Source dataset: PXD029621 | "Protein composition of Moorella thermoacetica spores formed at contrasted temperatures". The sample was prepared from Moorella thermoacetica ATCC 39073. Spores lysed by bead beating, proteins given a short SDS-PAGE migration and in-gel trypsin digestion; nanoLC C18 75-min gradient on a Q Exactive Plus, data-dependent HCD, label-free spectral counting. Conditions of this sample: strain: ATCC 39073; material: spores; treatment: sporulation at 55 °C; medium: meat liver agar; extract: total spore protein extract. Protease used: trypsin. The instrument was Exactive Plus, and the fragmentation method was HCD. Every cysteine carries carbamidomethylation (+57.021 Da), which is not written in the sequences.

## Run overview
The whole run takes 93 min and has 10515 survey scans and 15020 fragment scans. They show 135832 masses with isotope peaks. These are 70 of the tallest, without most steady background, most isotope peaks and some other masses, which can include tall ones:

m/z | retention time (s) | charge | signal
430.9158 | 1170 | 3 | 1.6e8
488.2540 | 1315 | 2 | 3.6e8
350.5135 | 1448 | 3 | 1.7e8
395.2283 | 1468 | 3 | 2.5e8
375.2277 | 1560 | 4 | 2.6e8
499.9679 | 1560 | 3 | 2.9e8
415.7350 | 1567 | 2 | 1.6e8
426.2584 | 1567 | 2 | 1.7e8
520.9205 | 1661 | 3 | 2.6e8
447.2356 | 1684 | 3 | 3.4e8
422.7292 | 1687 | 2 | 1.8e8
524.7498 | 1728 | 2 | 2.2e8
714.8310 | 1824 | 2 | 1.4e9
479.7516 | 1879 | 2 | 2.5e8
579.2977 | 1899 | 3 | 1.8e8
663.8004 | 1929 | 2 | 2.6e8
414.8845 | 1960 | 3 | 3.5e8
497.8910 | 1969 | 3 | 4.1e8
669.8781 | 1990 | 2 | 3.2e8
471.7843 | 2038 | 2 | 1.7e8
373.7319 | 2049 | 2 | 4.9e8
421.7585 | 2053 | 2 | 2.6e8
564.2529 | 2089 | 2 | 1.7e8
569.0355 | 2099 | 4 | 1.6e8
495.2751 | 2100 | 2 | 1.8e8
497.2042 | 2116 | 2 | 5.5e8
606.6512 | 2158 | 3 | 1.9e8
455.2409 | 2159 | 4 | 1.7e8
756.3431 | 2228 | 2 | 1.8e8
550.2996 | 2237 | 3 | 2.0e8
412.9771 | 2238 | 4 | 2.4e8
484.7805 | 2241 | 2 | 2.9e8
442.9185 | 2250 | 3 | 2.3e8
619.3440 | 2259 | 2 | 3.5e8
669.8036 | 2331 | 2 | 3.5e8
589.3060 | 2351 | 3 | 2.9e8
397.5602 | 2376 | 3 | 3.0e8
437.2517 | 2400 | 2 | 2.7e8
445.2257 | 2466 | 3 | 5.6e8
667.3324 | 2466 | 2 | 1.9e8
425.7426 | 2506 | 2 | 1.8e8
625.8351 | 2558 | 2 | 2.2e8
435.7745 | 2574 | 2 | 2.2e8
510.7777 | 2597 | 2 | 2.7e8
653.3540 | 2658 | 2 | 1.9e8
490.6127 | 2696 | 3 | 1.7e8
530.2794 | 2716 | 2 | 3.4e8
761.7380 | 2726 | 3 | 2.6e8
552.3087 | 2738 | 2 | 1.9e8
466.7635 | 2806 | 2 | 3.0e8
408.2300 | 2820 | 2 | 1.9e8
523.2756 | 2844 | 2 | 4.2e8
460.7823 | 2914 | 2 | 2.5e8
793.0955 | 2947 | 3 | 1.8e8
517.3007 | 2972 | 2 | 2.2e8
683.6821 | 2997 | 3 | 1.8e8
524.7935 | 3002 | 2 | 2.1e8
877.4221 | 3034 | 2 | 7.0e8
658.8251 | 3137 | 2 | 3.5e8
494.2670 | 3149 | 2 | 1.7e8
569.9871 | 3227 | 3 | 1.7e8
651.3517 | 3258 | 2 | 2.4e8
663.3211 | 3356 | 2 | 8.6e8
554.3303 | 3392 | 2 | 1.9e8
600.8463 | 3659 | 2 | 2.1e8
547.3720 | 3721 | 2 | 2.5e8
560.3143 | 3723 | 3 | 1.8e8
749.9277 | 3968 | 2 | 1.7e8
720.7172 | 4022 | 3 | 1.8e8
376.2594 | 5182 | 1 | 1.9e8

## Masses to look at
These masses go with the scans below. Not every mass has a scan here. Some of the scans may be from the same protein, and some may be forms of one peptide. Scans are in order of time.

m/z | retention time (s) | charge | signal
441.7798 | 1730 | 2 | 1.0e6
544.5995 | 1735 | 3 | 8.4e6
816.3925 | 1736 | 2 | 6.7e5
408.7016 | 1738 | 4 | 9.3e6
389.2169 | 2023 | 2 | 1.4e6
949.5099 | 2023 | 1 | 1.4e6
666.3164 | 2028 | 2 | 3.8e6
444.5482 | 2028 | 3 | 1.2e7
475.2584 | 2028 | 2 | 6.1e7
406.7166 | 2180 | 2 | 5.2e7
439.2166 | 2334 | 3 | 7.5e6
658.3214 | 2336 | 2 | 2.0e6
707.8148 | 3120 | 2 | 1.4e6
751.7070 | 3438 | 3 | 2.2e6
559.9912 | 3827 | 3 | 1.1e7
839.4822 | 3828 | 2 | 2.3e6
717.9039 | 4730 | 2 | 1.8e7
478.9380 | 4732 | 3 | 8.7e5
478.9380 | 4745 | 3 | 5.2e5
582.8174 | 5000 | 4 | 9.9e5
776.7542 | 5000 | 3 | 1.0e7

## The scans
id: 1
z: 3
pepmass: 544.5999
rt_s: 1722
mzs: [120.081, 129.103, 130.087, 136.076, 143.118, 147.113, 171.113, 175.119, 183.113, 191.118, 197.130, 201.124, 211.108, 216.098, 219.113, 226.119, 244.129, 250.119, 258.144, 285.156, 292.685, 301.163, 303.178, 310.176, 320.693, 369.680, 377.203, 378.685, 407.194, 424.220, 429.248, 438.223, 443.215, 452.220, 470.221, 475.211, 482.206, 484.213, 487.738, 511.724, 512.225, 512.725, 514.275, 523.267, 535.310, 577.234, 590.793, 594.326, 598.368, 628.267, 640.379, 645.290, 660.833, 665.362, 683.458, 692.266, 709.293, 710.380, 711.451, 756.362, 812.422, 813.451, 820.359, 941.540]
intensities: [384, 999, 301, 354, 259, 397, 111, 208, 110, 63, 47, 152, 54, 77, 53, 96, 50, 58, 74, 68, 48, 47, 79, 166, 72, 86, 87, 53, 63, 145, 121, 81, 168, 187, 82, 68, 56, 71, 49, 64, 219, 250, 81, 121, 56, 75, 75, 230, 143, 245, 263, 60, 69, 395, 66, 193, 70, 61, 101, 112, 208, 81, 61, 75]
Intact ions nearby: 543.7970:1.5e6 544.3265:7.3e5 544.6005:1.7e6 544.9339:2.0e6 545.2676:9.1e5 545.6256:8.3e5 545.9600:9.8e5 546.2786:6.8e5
Peak annotations:
120.081	immonium F
129.103	y1-H2O
130.087	y1-NH3
136.076	immonium Y
147.113	y1
285.156	int GIN
301.163	b3
310.176	y2
407.194	y3-NH3
424.220	y3
475.211	b8-H2O++
484.213	b8++
523.267	parent-CH4SO+++
577.234	b5
594.326	y5
628.267	b6-CH4SO
665.362	y6
692.266	b6
756.362	b7-CH4SO
812.422	y7
820.359	b7
Match: SGREM[+15.9949]DKFAGINYK (very high)
Source protein: High molecular weight rubredoxin (hrb, Q9FDN6)

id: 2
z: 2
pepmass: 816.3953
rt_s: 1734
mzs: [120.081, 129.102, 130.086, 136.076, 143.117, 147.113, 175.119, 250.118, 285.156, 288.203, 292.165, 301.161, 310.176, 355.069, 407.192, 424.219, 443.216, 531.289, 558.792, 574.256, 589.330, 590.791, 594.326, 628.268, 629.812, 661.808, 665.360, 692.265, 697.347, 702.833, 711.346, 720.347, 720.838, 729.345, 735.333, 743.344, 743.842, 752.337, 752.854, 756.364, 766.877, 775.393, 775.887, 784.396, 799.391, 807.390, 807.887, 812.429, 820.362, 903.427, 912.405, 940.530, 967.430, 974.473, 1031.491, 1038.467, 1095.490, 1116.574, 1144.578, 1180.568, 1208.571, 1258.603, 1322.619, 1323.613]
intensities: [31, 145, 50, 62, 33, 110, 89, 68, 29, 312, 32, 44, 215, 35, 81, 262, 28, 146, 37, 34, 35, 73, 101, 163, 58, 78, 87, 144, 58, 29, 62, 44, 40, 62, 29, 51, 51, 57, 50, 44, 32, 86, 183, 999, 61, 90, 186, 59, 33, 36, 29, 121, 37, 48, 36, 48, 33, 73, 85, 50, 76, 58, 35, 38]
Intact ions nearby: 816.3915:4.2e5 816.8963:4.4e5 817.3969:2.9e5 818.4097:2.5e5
Same neutral mass as scan 1, at another charge and at about the same time. The peaks in common include scan 1's b6, b7, y1, y2, y3, y5, y6 and y7.
Peak annotations:
120.081	immonium F
129.102	y1-H2O
130.086	y1-NH3
136.076	immonium Y
147.113	y1
285.156	int GIN
292.165	y2-H2O
301.161	b3
310.176	y2
407.192	y3-NH3
424.219	y3
594.326	y5
628.268	b6-CH4SO
661.808	b12++
665.360	y6
692.265	b6
743.344	b13++
743.842	b13++ isotope
756.364	b7-CH4SO
784.396	parent-CH4SO++
807.390	parent-H2O++
807.887	parent-NH3++
812.429	y7
820.362	b7
903.427	b8-CH4SO
940.530	y8
967.430	b8
974.473	b9-CH4SO
1031.491	b10-CH4SO
1038.467	b9
1095.490	b10
1144.578	b11-CH4SO
1208.571	b11
1322.619	b12
1323.613	b12 isotope
Match: SGREM[+15.9949]DKFAGINYK (very high)
Source protein: High molecular weight rubredoxin (hrb, Q9FDN6)

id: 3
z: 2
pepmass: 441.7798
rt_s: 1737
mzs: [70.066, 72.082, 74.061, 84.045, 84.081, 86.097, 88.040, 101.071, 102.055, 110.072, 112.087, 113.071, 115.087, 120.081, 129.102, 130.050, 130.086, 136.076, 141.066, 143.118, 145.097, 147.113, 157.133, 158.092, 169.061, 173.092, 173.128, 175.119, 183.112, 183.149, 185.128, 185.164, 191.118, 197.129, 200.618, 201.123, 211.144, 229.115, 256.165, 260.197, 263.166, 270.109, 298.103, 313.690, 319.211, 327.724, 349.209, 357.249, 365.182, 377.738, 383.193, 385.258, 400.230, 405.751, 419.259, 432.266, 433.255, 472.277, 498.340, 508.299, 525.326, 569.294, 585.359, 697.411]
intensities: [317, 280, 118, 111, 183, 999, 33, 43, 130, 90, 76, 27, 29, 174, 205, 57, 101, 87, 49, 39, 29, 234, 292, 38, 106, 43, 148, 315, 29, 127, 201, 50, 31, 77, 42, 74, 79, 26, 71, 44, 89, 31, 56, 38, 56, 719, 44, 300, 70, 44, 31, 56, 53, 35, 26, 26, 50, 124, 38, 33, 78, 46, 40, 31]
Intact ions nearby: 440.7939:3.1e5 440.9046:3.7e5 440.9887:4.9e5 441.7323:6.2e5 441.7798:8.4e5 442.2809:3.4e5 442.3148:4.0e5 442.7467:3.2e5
Peak annotations:
70.066	immonium P
72.082	immonium V
84.045	immonium E-H2O
86.097	immonium L/I
102.055	a1
112.087	immonium R-NH3
158.092	y1-NH3
175.119	y1
183.149	int PL-CO
197.129	int VP
201.123	a2
211.144	int PL
229.115	b2
319.211	y5-NH3++
327.724	y5++
Match: EVPLLRR (very low)
Source protein: Cell division ATP-binding protein FtsE (ftsE, Q2RLW0), if the peptide is right

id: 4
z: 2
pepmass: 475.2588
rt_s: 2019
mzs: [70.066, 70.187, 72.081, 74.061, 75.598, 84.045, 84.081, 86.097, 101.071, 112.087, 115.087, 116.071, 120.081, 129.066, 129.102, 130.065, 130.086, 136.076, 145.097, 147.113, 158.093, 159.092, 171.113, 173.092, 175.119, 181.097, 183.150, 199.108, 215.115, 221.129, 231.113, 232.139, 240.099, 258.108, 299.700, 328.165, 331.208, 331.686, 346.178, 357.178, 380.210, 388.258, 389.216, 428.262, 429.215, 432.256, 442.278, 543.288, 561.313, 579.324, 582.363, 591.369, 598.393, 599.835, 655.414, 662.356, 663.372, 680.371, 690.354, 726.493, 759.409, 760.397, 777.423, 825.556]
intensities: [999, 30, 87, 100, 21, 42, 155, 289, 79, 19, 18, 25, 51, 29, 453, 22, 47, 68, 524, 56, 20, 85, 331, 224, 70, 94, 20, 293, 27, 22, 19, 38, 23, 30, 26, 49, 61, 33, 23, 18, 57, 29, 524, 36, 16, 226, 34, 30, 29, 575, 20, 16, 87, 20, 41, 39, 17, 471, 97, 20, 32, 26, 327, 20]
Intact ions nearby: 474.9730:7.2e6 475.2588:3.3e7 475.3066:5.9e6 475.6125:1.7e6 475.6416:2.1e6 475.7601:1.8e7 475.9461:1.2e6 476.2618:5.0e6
Peak annotations:
70.066	immonium P
72.081	immonium V
74.061	a1
112.087	immonium R-NH3
120.081	immonium F
145.097	a2
158.093	y1-NH3
171.113	int PT-CO
173.092	b2
175.119	y1
181.097	int PT-H2O
199.108	int PT
215.115	y2-NH3
232.139	y2
328.165	int PTF-H2O
331.208	y3
331.686	y6-H2O++
346.178	int PTF
380.210	y7-H2O++
389.216	y7++
432.256	y4
561.313	y5-H2O
579.324	y5
662.356	y6-H2O
680.371	y6
759.409	y7-H2O
760.397	y7-NH3
777.423	y7
Match: TAPTFTVGR (very high)
Source protein: High molecular weight rubredoxin (hrb, Q9FDN6)

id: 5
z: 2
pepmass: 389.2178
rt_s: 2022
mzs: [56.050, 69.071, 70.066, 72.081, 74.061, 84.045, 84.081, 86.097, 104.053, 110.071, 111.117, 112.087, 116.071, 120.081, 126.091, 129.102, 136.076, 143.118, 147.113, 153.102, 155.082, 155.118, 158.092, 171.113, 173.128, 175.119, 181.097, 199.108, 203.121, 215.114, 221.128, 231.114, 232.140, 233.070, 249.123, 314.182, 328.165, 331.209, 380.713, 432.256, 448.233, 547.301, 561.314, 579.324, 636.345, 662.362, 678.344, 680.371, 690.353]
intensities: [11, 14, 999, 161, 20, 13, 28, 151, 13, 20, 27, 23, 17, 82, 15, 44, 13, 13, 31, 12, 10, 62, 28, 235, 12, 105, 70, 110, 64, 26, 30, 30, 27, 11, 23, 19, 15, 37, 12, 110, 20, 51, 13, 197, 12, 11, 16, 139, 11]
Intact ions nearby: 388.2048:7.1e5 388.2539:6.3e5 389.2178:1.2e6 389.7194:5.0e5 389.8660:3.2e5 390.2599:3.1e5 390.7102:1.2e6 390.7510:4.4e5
Compared with scan 4, this peptide measures about 172.08 Da lighter. Shared peaks include scan 4's y1, y2, y3, y4, y5 and y6.
Peak annotations:
70.066	immonium P
72.081	immonium V
74.061	immonium T
112.087	immonium R-NH3
120.081	immonium F
158.092	y1-NH3
171.113	a2
175.119	y1
181.097	b2-H2O
199.108	b2
215.114	y2-NH3
221.128	int TF-CO
231.114	int TF-H2O
232.140	y2
249.123	int TF
314.182	y3-NH3
328.165	b3-H2O
331.209	y3
432.256	y4
561.314	y5-H2O
579.324	y5
662.362	y6-H2O
680.371	y6
Match: PTFTVGR (very high)
Source protein: High molecular weight rubredoxin (hrb, Q9FDN6)

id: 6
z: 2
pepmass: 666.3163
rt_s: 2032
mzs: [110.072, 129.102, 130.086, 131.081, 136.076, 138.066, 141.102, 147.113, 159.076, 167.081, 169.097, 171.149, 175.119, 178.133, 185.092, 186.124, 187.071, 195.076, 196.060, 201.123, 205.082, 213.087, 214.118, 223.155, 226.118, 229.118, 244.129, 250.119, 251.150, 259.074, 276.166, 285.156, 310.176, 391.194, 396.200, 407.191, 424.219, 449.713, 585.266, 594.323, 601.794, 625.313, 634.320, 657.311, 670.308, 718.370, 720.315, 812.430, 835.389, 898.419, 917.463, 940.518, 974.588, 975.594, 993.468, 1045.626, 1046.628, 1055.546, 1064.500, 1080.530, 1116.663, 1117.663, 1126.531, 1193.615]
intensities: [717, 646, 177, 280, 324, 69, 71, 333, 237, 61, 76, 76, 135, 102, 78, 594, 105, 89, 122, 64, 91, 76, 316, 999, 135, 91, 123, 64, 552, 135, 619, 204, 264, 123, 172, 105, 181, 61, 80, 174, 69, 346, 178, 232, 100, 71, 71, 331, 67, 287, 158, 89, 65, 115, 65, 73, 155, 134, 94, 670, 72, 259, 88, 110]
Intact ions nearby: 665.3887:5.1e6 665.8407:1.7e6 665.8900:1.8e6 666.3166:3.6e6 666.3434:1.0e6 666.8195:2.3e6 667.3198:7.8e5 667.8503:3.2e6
Relative to scan 2, this peptide measures about 300.16 Da lighter. The peaks in common include scan 2's y1, y2, y3, y5, y7 and y8.
Peak annotations:
129.102	y1-H2O
130.086	y1-NH3
136.076	immonium Y
147.113	y1
213.087	b2-CH4SO
259.074	b2-H2O
285.156	int GIN
310.176	y2
391.194	int DKF
407.191	y3-NH3
424.219	y3
594.323	y5
601.794	y10++
634.320	parent-CH4SO++
657.311	parent-H2O++
812.430	y7
940.518	y8
1055.546	y9
Match: EM[+15.9949]DKFAGINYK (very high)
Source protein: High molecular weight rubredoxin (hrb, Q9FDN6)

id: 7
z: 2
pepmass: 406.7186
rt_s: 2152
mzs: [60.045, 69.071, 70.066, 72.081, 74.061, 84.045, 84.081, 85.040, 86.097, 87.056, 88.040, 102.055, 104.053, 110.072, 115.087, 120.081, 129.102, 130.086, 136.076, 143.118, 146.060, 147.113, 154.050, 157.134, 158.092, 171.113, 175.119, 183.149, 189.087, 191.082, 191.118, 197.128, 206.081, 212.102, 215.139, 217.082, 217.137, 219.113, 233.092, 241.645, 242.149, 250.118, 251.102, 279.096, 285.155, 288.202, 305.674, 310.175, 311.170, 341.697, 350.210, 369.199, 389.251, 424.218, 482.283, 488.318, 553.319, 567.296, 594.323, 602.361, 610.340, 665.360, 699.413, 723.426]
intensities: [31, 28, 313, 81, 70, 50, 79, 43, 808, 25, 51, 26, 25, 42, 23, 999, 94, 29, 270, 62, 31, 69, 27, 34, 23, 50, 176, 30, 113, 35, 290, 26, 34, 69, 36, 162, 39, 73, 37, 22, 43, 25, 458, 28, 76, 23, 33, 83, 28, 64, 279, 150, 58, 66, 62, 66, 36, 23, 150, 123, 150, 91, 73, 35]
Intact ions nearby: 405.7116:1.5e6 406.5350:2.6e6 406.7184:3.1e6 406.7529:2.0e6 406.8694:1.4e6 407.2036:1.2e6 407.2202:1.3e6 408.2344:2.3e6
Compared with scan 6, the neutral mass is about 519.20 Da lighter. The peaks in common include that scan's y1, y2, y3 and y5.
Peak annotations:
84.081	immonium K-NH3
86.097	immonium L/I
87.056	immonium N
120.081	immonium F
129.102	y1-H2O
130.086	y1-NH3
136.076	immonium Y
143.118	int GI-CO
147.113	y1
171.113	int GI
191.118	a2
219.113	b2
242.149	int AGI
285.155	int GIN
310.175	y2
424.218	y3
594.323	y5
665.360	y6
Match: FAGINYK (very high)
Source protein: High molecular weight rubredoxin (hrb, Q9FDN6)
Likely interfering peptide: IPNVTIR/2 at m/z 406.75, with y1 175.119, y2 288.202, y3 389.251, y4 488.318, y5 602.361, y6 699.413

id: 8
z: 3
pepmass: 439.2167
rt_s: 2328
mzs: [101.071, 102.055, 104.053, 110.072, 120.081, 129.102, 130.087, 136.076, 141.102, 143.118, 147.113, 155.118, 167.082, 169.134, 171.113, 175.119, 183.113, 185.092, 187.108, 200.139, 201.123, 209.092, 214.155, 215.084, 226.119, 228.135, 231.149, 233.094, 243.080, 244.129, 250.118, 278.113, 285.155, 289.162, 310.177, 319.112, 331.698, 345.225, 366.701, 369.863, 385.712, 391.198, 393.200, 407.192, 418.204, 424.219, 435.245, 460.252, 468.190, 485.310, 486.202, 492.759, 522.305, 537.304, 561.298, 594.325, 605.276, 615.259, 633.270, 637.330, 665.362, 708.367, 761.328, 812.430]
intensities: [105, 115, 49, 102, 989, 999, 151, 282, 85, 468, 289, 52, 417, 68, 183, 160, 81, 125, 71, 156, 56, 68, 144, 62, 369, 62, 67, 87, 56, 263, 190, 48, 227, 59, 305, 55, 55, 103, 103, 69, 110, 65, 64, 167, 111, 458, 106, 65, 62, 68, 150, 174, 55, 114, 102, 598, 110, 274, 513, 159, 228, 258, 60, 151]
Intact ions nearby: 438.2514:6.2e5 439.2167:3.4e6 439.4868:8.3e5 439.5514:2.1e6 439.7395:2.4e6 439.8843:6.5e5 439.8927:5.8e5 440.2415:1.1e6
Against scan 6, the neutral mass is about 15.99 Da lighter. The peaks in common include scan 6's y1, y2, y3, y5 and y7.
Peak annotations:
102.055	a1
104.053	immonium M
120.081	immonium F
129.102	y1-H2O
130.087	y1-NH3
136.076	immonium Y
143.118	int GI-CO
147.113	y1
171.113	int GI
200.139	int IN-CO
228.135	int IN
233.094	a2
243.080	b2-H2O
244.129	int DK
250.118	int NY-CO
278.113	int NY
285.155	int GIN
310.177	y2
391.198	int DKF
407.192	y3-NH3
424.219	y3
486.202	b4-H2O
537.304	y4
594.325	y5
633.270	b5-H2O
665.362	y6
761.328	b7-H2O
812.430	y7
Match: EMDKFAGINYK (very high)
Source protein: High molecular weight rubredoxin (hrb, Q9FDN6)

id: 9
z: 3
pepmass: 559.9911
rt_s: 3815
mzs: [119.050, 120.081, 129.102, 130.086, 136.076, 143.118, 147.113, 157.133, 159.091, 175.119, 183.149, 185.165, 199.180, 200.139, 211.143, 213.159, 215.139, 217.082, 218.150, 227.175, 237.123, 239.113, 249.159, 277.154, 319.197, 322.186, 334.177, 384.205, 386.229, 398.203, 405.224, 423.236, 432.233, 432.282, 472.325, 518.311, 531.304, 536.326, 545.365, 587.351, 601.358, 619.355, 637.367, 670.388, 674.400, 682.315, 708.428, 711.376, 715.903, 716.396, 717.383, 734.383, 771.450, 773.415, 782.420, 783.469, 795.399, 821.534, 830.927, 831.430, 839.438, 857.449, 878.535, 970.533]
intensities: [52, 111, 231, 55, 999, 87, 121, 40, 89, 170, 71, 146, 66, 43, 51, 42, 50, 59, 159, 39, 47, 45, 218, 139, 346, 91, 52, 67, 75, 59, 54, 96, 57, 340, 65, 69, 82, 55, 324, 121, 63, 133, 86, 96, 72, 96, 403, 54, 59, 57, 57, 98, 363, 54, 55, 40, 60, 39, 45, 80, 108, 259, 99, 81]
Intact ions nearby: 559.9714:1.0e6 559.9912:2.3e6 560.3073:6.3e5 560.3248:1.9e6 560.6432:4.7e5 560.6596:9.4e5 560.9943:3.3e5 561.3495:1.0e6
Peak annotations:
129.102	y1-H2O
130.086	y1-NH3
136.076	immonium Y
147.113	y1
157.133	a2
199.180	int II-CO
200.139	y2-H2O
215.139	int TL
218.150	y2
227.175	int II
239.113	int HT
249.159	int LY-CO
277.154	int LY
319.197	y3
322.186	b3
334.177	int YGL
405.224	b4-H2O
423.236	b4
432.282	y4
518.311	b5-H2O
545.365	y5
619.355	b6-H2O
637.367	b6
708.428	y6
782.420	b7-H2O
839.438	b8-H2O
857.449	b8
878.535	y8
970.533	b9
Match: ALHTLTYGLYIITAK (very high)
Source protein: High molecular weight rubredoxin (hrb, Q9FDN6)

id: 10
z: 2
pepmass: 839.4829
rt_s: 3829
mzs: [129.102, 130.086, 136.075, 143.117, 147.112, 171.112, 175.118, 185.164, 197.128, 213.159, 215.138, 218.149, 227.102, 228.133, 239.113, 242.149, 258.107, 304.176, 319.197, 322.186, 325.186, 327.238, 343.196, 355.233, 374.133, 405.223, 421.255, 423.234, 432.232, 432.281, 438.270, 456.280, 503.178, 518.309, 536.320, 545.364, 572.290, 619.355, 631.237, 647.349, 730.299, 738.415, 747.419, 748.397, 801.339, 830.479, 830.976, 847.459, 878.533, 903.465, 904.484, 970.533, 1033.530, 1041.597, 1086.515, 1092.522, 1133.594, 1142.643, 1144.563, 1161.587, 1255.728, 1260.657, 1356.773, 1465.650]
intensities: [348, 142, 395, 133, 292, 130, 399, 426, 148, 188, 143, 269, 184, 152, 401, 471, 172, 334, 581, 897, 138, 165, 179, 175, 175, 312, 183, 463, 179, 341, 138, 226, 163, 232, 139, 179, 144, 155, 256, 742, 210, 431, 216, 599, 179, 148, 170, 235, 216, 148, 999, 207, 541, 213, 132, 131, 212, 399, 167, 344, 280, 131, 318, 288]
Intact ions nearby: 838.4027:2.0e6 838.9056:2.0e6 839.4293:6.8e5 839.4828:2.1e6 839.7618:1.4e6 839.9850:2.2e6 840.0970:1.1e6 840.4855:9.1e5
The same neutral mass as scan 9, in a different charge state and at about the same time. Shared peaks include scan 9's b4, b9, y1, y2, y3, y4, y5 and y8.
Peak annotations:
129.102	y1-H2O
130.086	y1-NH3
136.075	immonium Y
143.117	int GL-CO
147.112	y1
171.112	int GL
197.128	int TL-H2O
215.138	int TL
218.149	y2
239.113	int HT
304.176	b3-H2O
319.197	y3
322.186	b3
405.223	b4-H2O
423.234	b4
432.281	y4
518.309	b5-H2O
536.320	b5
545.364	y5
619.355	b6-H2O
738.415	y13-H2O++
747.419	y13++
830.479	parent-H2O++
830.976	parent-H2O++ isotope
878.533	y8
970.533	b9
1041.597	y9
1133.594	b10
1142.643	y10
1255.728	y11
1356.773	y12
Match: ALHTLTYGLYIITAK (very high)
Source protein: High molecular weight rubredoxin (hrb, Q9FDN6)

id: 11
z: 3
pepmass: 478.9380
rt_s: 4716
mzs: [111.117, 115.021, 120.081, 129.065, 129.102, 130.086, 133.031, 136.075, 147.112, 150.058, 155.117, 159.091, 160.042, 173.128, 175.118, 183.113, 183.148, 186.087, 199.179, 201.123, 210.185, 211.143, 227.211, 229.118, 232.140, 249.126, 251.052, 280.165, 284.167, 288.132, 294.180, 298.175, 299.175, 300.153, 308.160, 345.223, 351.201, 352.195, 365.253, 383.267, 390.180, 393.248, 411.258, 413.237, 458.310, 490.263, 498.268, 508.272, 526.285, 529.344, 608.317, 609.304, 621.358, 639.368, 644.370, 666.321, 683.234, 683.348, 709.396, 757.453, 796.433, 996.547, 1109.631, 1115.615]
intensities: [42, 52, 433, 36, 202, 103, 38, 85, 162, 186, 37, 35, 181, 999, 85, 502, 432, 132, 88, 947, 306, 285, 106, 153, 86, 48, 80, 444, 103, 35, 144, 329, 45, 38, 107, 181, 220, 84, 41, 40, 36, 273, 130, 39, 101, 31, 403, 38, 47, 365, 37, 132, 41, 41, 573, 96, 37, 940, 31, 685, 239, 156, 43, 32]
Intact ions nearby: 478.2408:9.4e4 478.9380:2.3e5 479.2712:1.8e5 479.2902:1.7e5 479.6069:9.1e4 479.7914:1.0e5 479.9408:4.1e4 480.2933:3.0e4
Peak annotations:
120.081	immonium F
129.102	y1-H2O
130.086	y1-NH3
147.112	y1
183.148	int PL-CO
186.087	int GQ
201.123	a2
211.143	int PL
229.118	b2
294.180	y2
298.175	a3
308.160	b3-H2O
351.201	y3
411.258	int PLSL
490.263	y9-NH3++
498.268	y4
508.272	b5-H2O
526.285	b5
609.304	y5-NH3
621.358	b6-H2O
639.368	b6
644.370	y12-H2O++
666.321	y6-NH3
683.348	y6
796.433	y7
996.547	y9
1109.631	y10
Match: EVPLSLIGQFGFK (very high)
Source protein: High molecular weight rubredoxin (hrb, Q9FDN6)
Likely interfering peptide: SLLDALLGR/2 at m/z 479.29, with y1 175.118, y2 232.140, y3 345.223, y4 458.310, y5 529.344, y7 757.453

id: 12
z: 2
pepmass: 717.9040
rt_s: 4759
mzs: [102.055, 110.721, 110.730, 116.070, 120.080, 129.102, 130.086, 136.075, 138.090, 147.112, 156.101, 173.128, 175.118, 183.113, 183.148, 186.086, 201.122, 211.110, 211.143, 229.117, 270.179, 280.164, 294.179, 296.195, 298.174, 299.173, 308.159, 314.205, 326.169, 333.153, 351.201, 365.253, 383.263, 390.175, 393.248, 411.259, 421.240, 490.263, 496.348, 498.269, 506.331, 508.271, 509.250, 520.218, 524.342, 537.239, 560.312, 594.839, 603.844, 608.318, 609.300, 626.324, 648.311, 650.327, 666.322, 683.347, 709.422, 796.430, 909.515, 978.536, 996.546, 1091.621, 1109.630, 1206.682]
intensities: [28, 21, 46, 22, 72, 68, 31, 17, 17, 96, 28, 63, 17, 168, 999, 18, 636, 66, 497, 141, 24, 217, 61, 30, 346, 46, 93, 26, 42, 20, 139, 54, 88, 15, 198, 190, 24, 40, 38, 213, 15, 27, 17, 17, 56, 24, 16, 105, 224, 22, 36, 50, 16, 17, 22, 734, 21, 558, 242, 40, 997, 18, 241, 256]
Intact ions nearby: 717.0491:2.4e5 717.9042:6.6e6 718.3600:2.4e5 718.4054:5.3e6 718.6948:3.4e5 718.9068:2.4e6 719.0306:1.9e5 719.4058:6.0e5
Same neutral mass as scan 11, at another charge. Recurring here: scan 11's y1, y2, y3, y4, y6, y7, y9 and y10.
Peak annotations:
102.055	a1
120.080	immonium F
129.102	y1-H2O
130.086	y1-NH3
147.112	y1
183.148	int PL-CO
186.086	int GQ
201.122	a2
211.143	int PL
229.117	b2
294.179	y2
296.195	int LSL-H2O
298.174	a3
308.159	b3-H2O
314.205	int LSL
326.169	b3
333.153	int GQF
351.201	y3
390.175	int GQFG
411.259	int PLSL
421.240	b4-H2O
490.263	y9-NH3++
498.269	y4
508.271	b5-H2O
524.342	int PLSLI
594.839	y11-H2O++
603.844	y11++
609.300	y5-NH3
626.324	y5
666.322	y6-NH3
683.347	y6
796.430	y7
909.515	y8
978.536	y9-H2O
996.546	y9
1091.621	y10-H2O
1109.630	y10
1206.682	y11
Match: EVPLSLIGQFGFK (very high)
Source protein: High molecular weight rubredoxin (hrb, Q9FDN6)

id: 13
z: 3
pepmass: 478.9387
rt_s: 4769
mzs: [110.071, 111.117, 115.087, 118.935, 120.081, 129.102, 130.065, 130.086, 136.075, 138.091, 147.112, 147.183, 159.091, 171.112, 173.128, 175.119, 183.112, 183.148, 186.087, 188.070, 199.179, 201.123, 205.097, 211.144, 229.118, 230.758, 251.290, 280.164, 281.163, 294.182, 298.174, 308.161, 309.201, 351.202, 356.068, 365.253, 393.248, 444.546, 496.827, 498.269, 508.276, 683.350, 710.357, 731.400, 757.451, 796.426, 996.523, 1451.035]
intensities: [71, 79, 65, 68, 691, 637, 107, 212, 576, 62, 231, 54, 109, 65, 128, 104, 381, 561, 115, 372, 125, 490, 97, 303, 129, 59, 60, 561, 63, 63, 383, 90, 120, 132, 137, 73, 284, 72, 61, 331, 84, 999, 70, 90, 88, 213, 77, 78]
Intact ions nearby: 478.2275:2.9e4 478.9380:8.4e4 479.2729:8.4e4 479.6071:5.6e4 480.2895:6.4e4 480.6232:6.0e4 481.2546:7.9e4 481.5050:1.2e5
Same neutral mass as scan 12, at another charge and at about the same time. The peaks in common include that scan's b2, y1, y2, y3, y4, y6 and y7.
Peak annotations:
120.081	immonium F
129.102	y1-H2O
130.086	y1-NH3
147.112	y1
171.112	int IG
183.148	int PL-CO
186.087	int GQ
201.123	a2
205.097	int FG
211.144	int PL
229.118	b2
294.182	y2
298.174	a3
308.161	b3-H2O
351.202	y3
498.269	y4
508.276	b5-H2O
683.350	y6
796.426	y7
Match: EVPLSLIGQFGFK (very high)
Source protein: High molecular weight rubredoxin (hrb, Q9FDN6)

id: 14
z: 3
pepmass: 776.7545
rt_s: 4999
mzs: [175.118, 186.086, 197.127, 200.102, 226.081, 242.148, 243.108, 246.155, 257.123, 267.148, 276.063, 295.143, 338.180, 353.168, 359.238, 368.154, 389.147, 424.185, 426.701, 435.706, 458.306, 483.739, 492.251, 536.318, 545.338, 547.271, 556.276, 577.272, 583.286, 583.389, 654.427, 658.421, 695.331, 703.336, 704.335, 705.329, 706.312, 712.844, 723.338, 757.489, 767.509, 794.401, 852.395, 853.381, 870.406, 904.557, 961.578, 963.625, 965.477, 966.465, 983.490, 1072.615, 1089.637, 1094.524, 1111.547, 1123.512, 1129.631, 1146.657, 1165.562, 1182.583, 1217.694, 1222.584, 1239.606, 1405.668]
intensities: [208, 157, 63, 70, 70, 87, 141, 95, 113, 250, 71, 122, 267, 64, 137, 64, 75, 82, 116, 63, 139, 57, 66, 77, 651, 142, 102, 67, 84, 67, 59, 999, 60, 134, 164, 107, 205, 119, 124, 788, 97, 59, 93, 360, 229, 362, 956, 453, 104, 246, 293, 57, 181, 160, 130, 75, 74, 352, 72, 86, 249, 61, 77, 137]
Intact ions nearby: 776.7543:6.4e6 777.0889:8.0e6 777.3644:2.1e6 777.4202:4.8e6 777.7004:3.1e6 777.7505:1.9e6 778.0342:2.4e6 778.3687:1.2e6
Peak annotations:
175.118	y1
186.086	int GQ
200.102	int QA
226.081	b2-NH3
242.148	int IQ
243.108	b2
246.155	y2
257.123	int QAG
338.180	b3-H2O
353.168	b6-H2O++
359.238	y3
368.154	int THE
426.701	b7-H2O++
435.706	b7++
458.306	y4
483.739	b8-NH3++
492.251	b8++
536.318	y10-H2O++
545.338	y5
547.271	b9-H2O++
556.276	b9++
577.272	b5-NH3
583.286	b10-NH3++
658.421	y6
704.335	b13-NH3++
705.329	b6-H2O
706.312	b6-NH3
712.844	b13++
723.338	b6
757.489	y7
852.395	b7-H2O
853.381	b7-NH3
870.406	b7
904.557	y8
961.578	y9
965.477	b8-H2O
966.465	b8-NH3
983.490	b8
1072.615	y10-NH3
1089.637	y10
1094.524	b9-NH3
1111.547	b9
1129.631	y11-NH3
1146.657	y11
1165.562	b10-NH3
1182.583	b10
1217.694	y12
1222.584	b11-NH3
1239.606	b11
Match: QNLTHEFIQAGQGFVISVLAR (very high)
Source protein: High molecular weight rubredoxin (hrb, Q9FDN6)

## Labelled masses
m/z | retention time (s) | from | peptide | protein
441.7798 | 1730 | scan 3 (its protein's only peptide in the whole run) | EVPLLRR (only a guess) | ftsE, if the peptide is right (rests on one peptide)
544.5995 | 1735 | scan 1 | SGREM[+15.9949]DKFAGINYK | hrb
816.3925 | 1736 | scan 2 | SGREM[+15.9949]DKFAGINYK | hrb
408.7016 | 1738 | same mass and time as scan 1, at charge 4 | SGREM[+15.9949]DKFAGINYK | hrb
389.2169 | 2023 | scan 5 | PTFTVGR | hrb
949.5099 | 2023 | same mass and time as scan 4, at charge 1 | TAPTFTVGR | hrb
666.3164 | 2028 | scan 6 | EM[+15.9949]DKFAGINYK | hrb
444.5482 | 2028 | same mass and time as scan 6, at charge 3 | EM[+15.9949]DKFAGINYK | hrb
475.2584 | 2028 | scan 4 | TAPTFTVGR | hrb
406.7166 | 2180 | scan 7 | FAGINYK | hrb
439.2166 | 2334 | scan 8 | EMDKFAGINYK | hrb
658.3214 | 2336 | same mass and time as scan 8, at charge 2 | EMDKFAGINYK | hrb
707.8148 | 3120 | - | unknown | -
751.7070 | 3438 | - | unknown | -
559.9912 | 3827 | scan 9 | ALHTLTYGLYIITAK | hrb
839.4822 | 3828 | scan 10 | ALHTLTYGLYIITAK | hrb
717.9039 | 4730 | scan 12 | EVPLSLIGQFGFK | hrb
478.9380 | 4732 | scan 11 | EVPLSLIGQFGFK | hrb
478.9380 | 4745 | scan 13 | EVPLSLIGQFGFK | hrb
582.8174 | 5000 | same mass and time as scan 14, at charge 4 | QNLTHEFIQAGQGFVISVLAR | hrb
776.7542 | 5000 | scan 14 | QNLTHEFIQAGQGFVISVLAR | hrb

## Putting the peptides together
- Scans 1, 2, 4, 5, 6, 7, 8, 9, 10, 11, 12, 13 and 14: 8 peptides of High molecular weight rubredoxin (hrb, Q9FDN6). These scans cover residues 5-19, 49-96 and 161-169 of its 229 residues.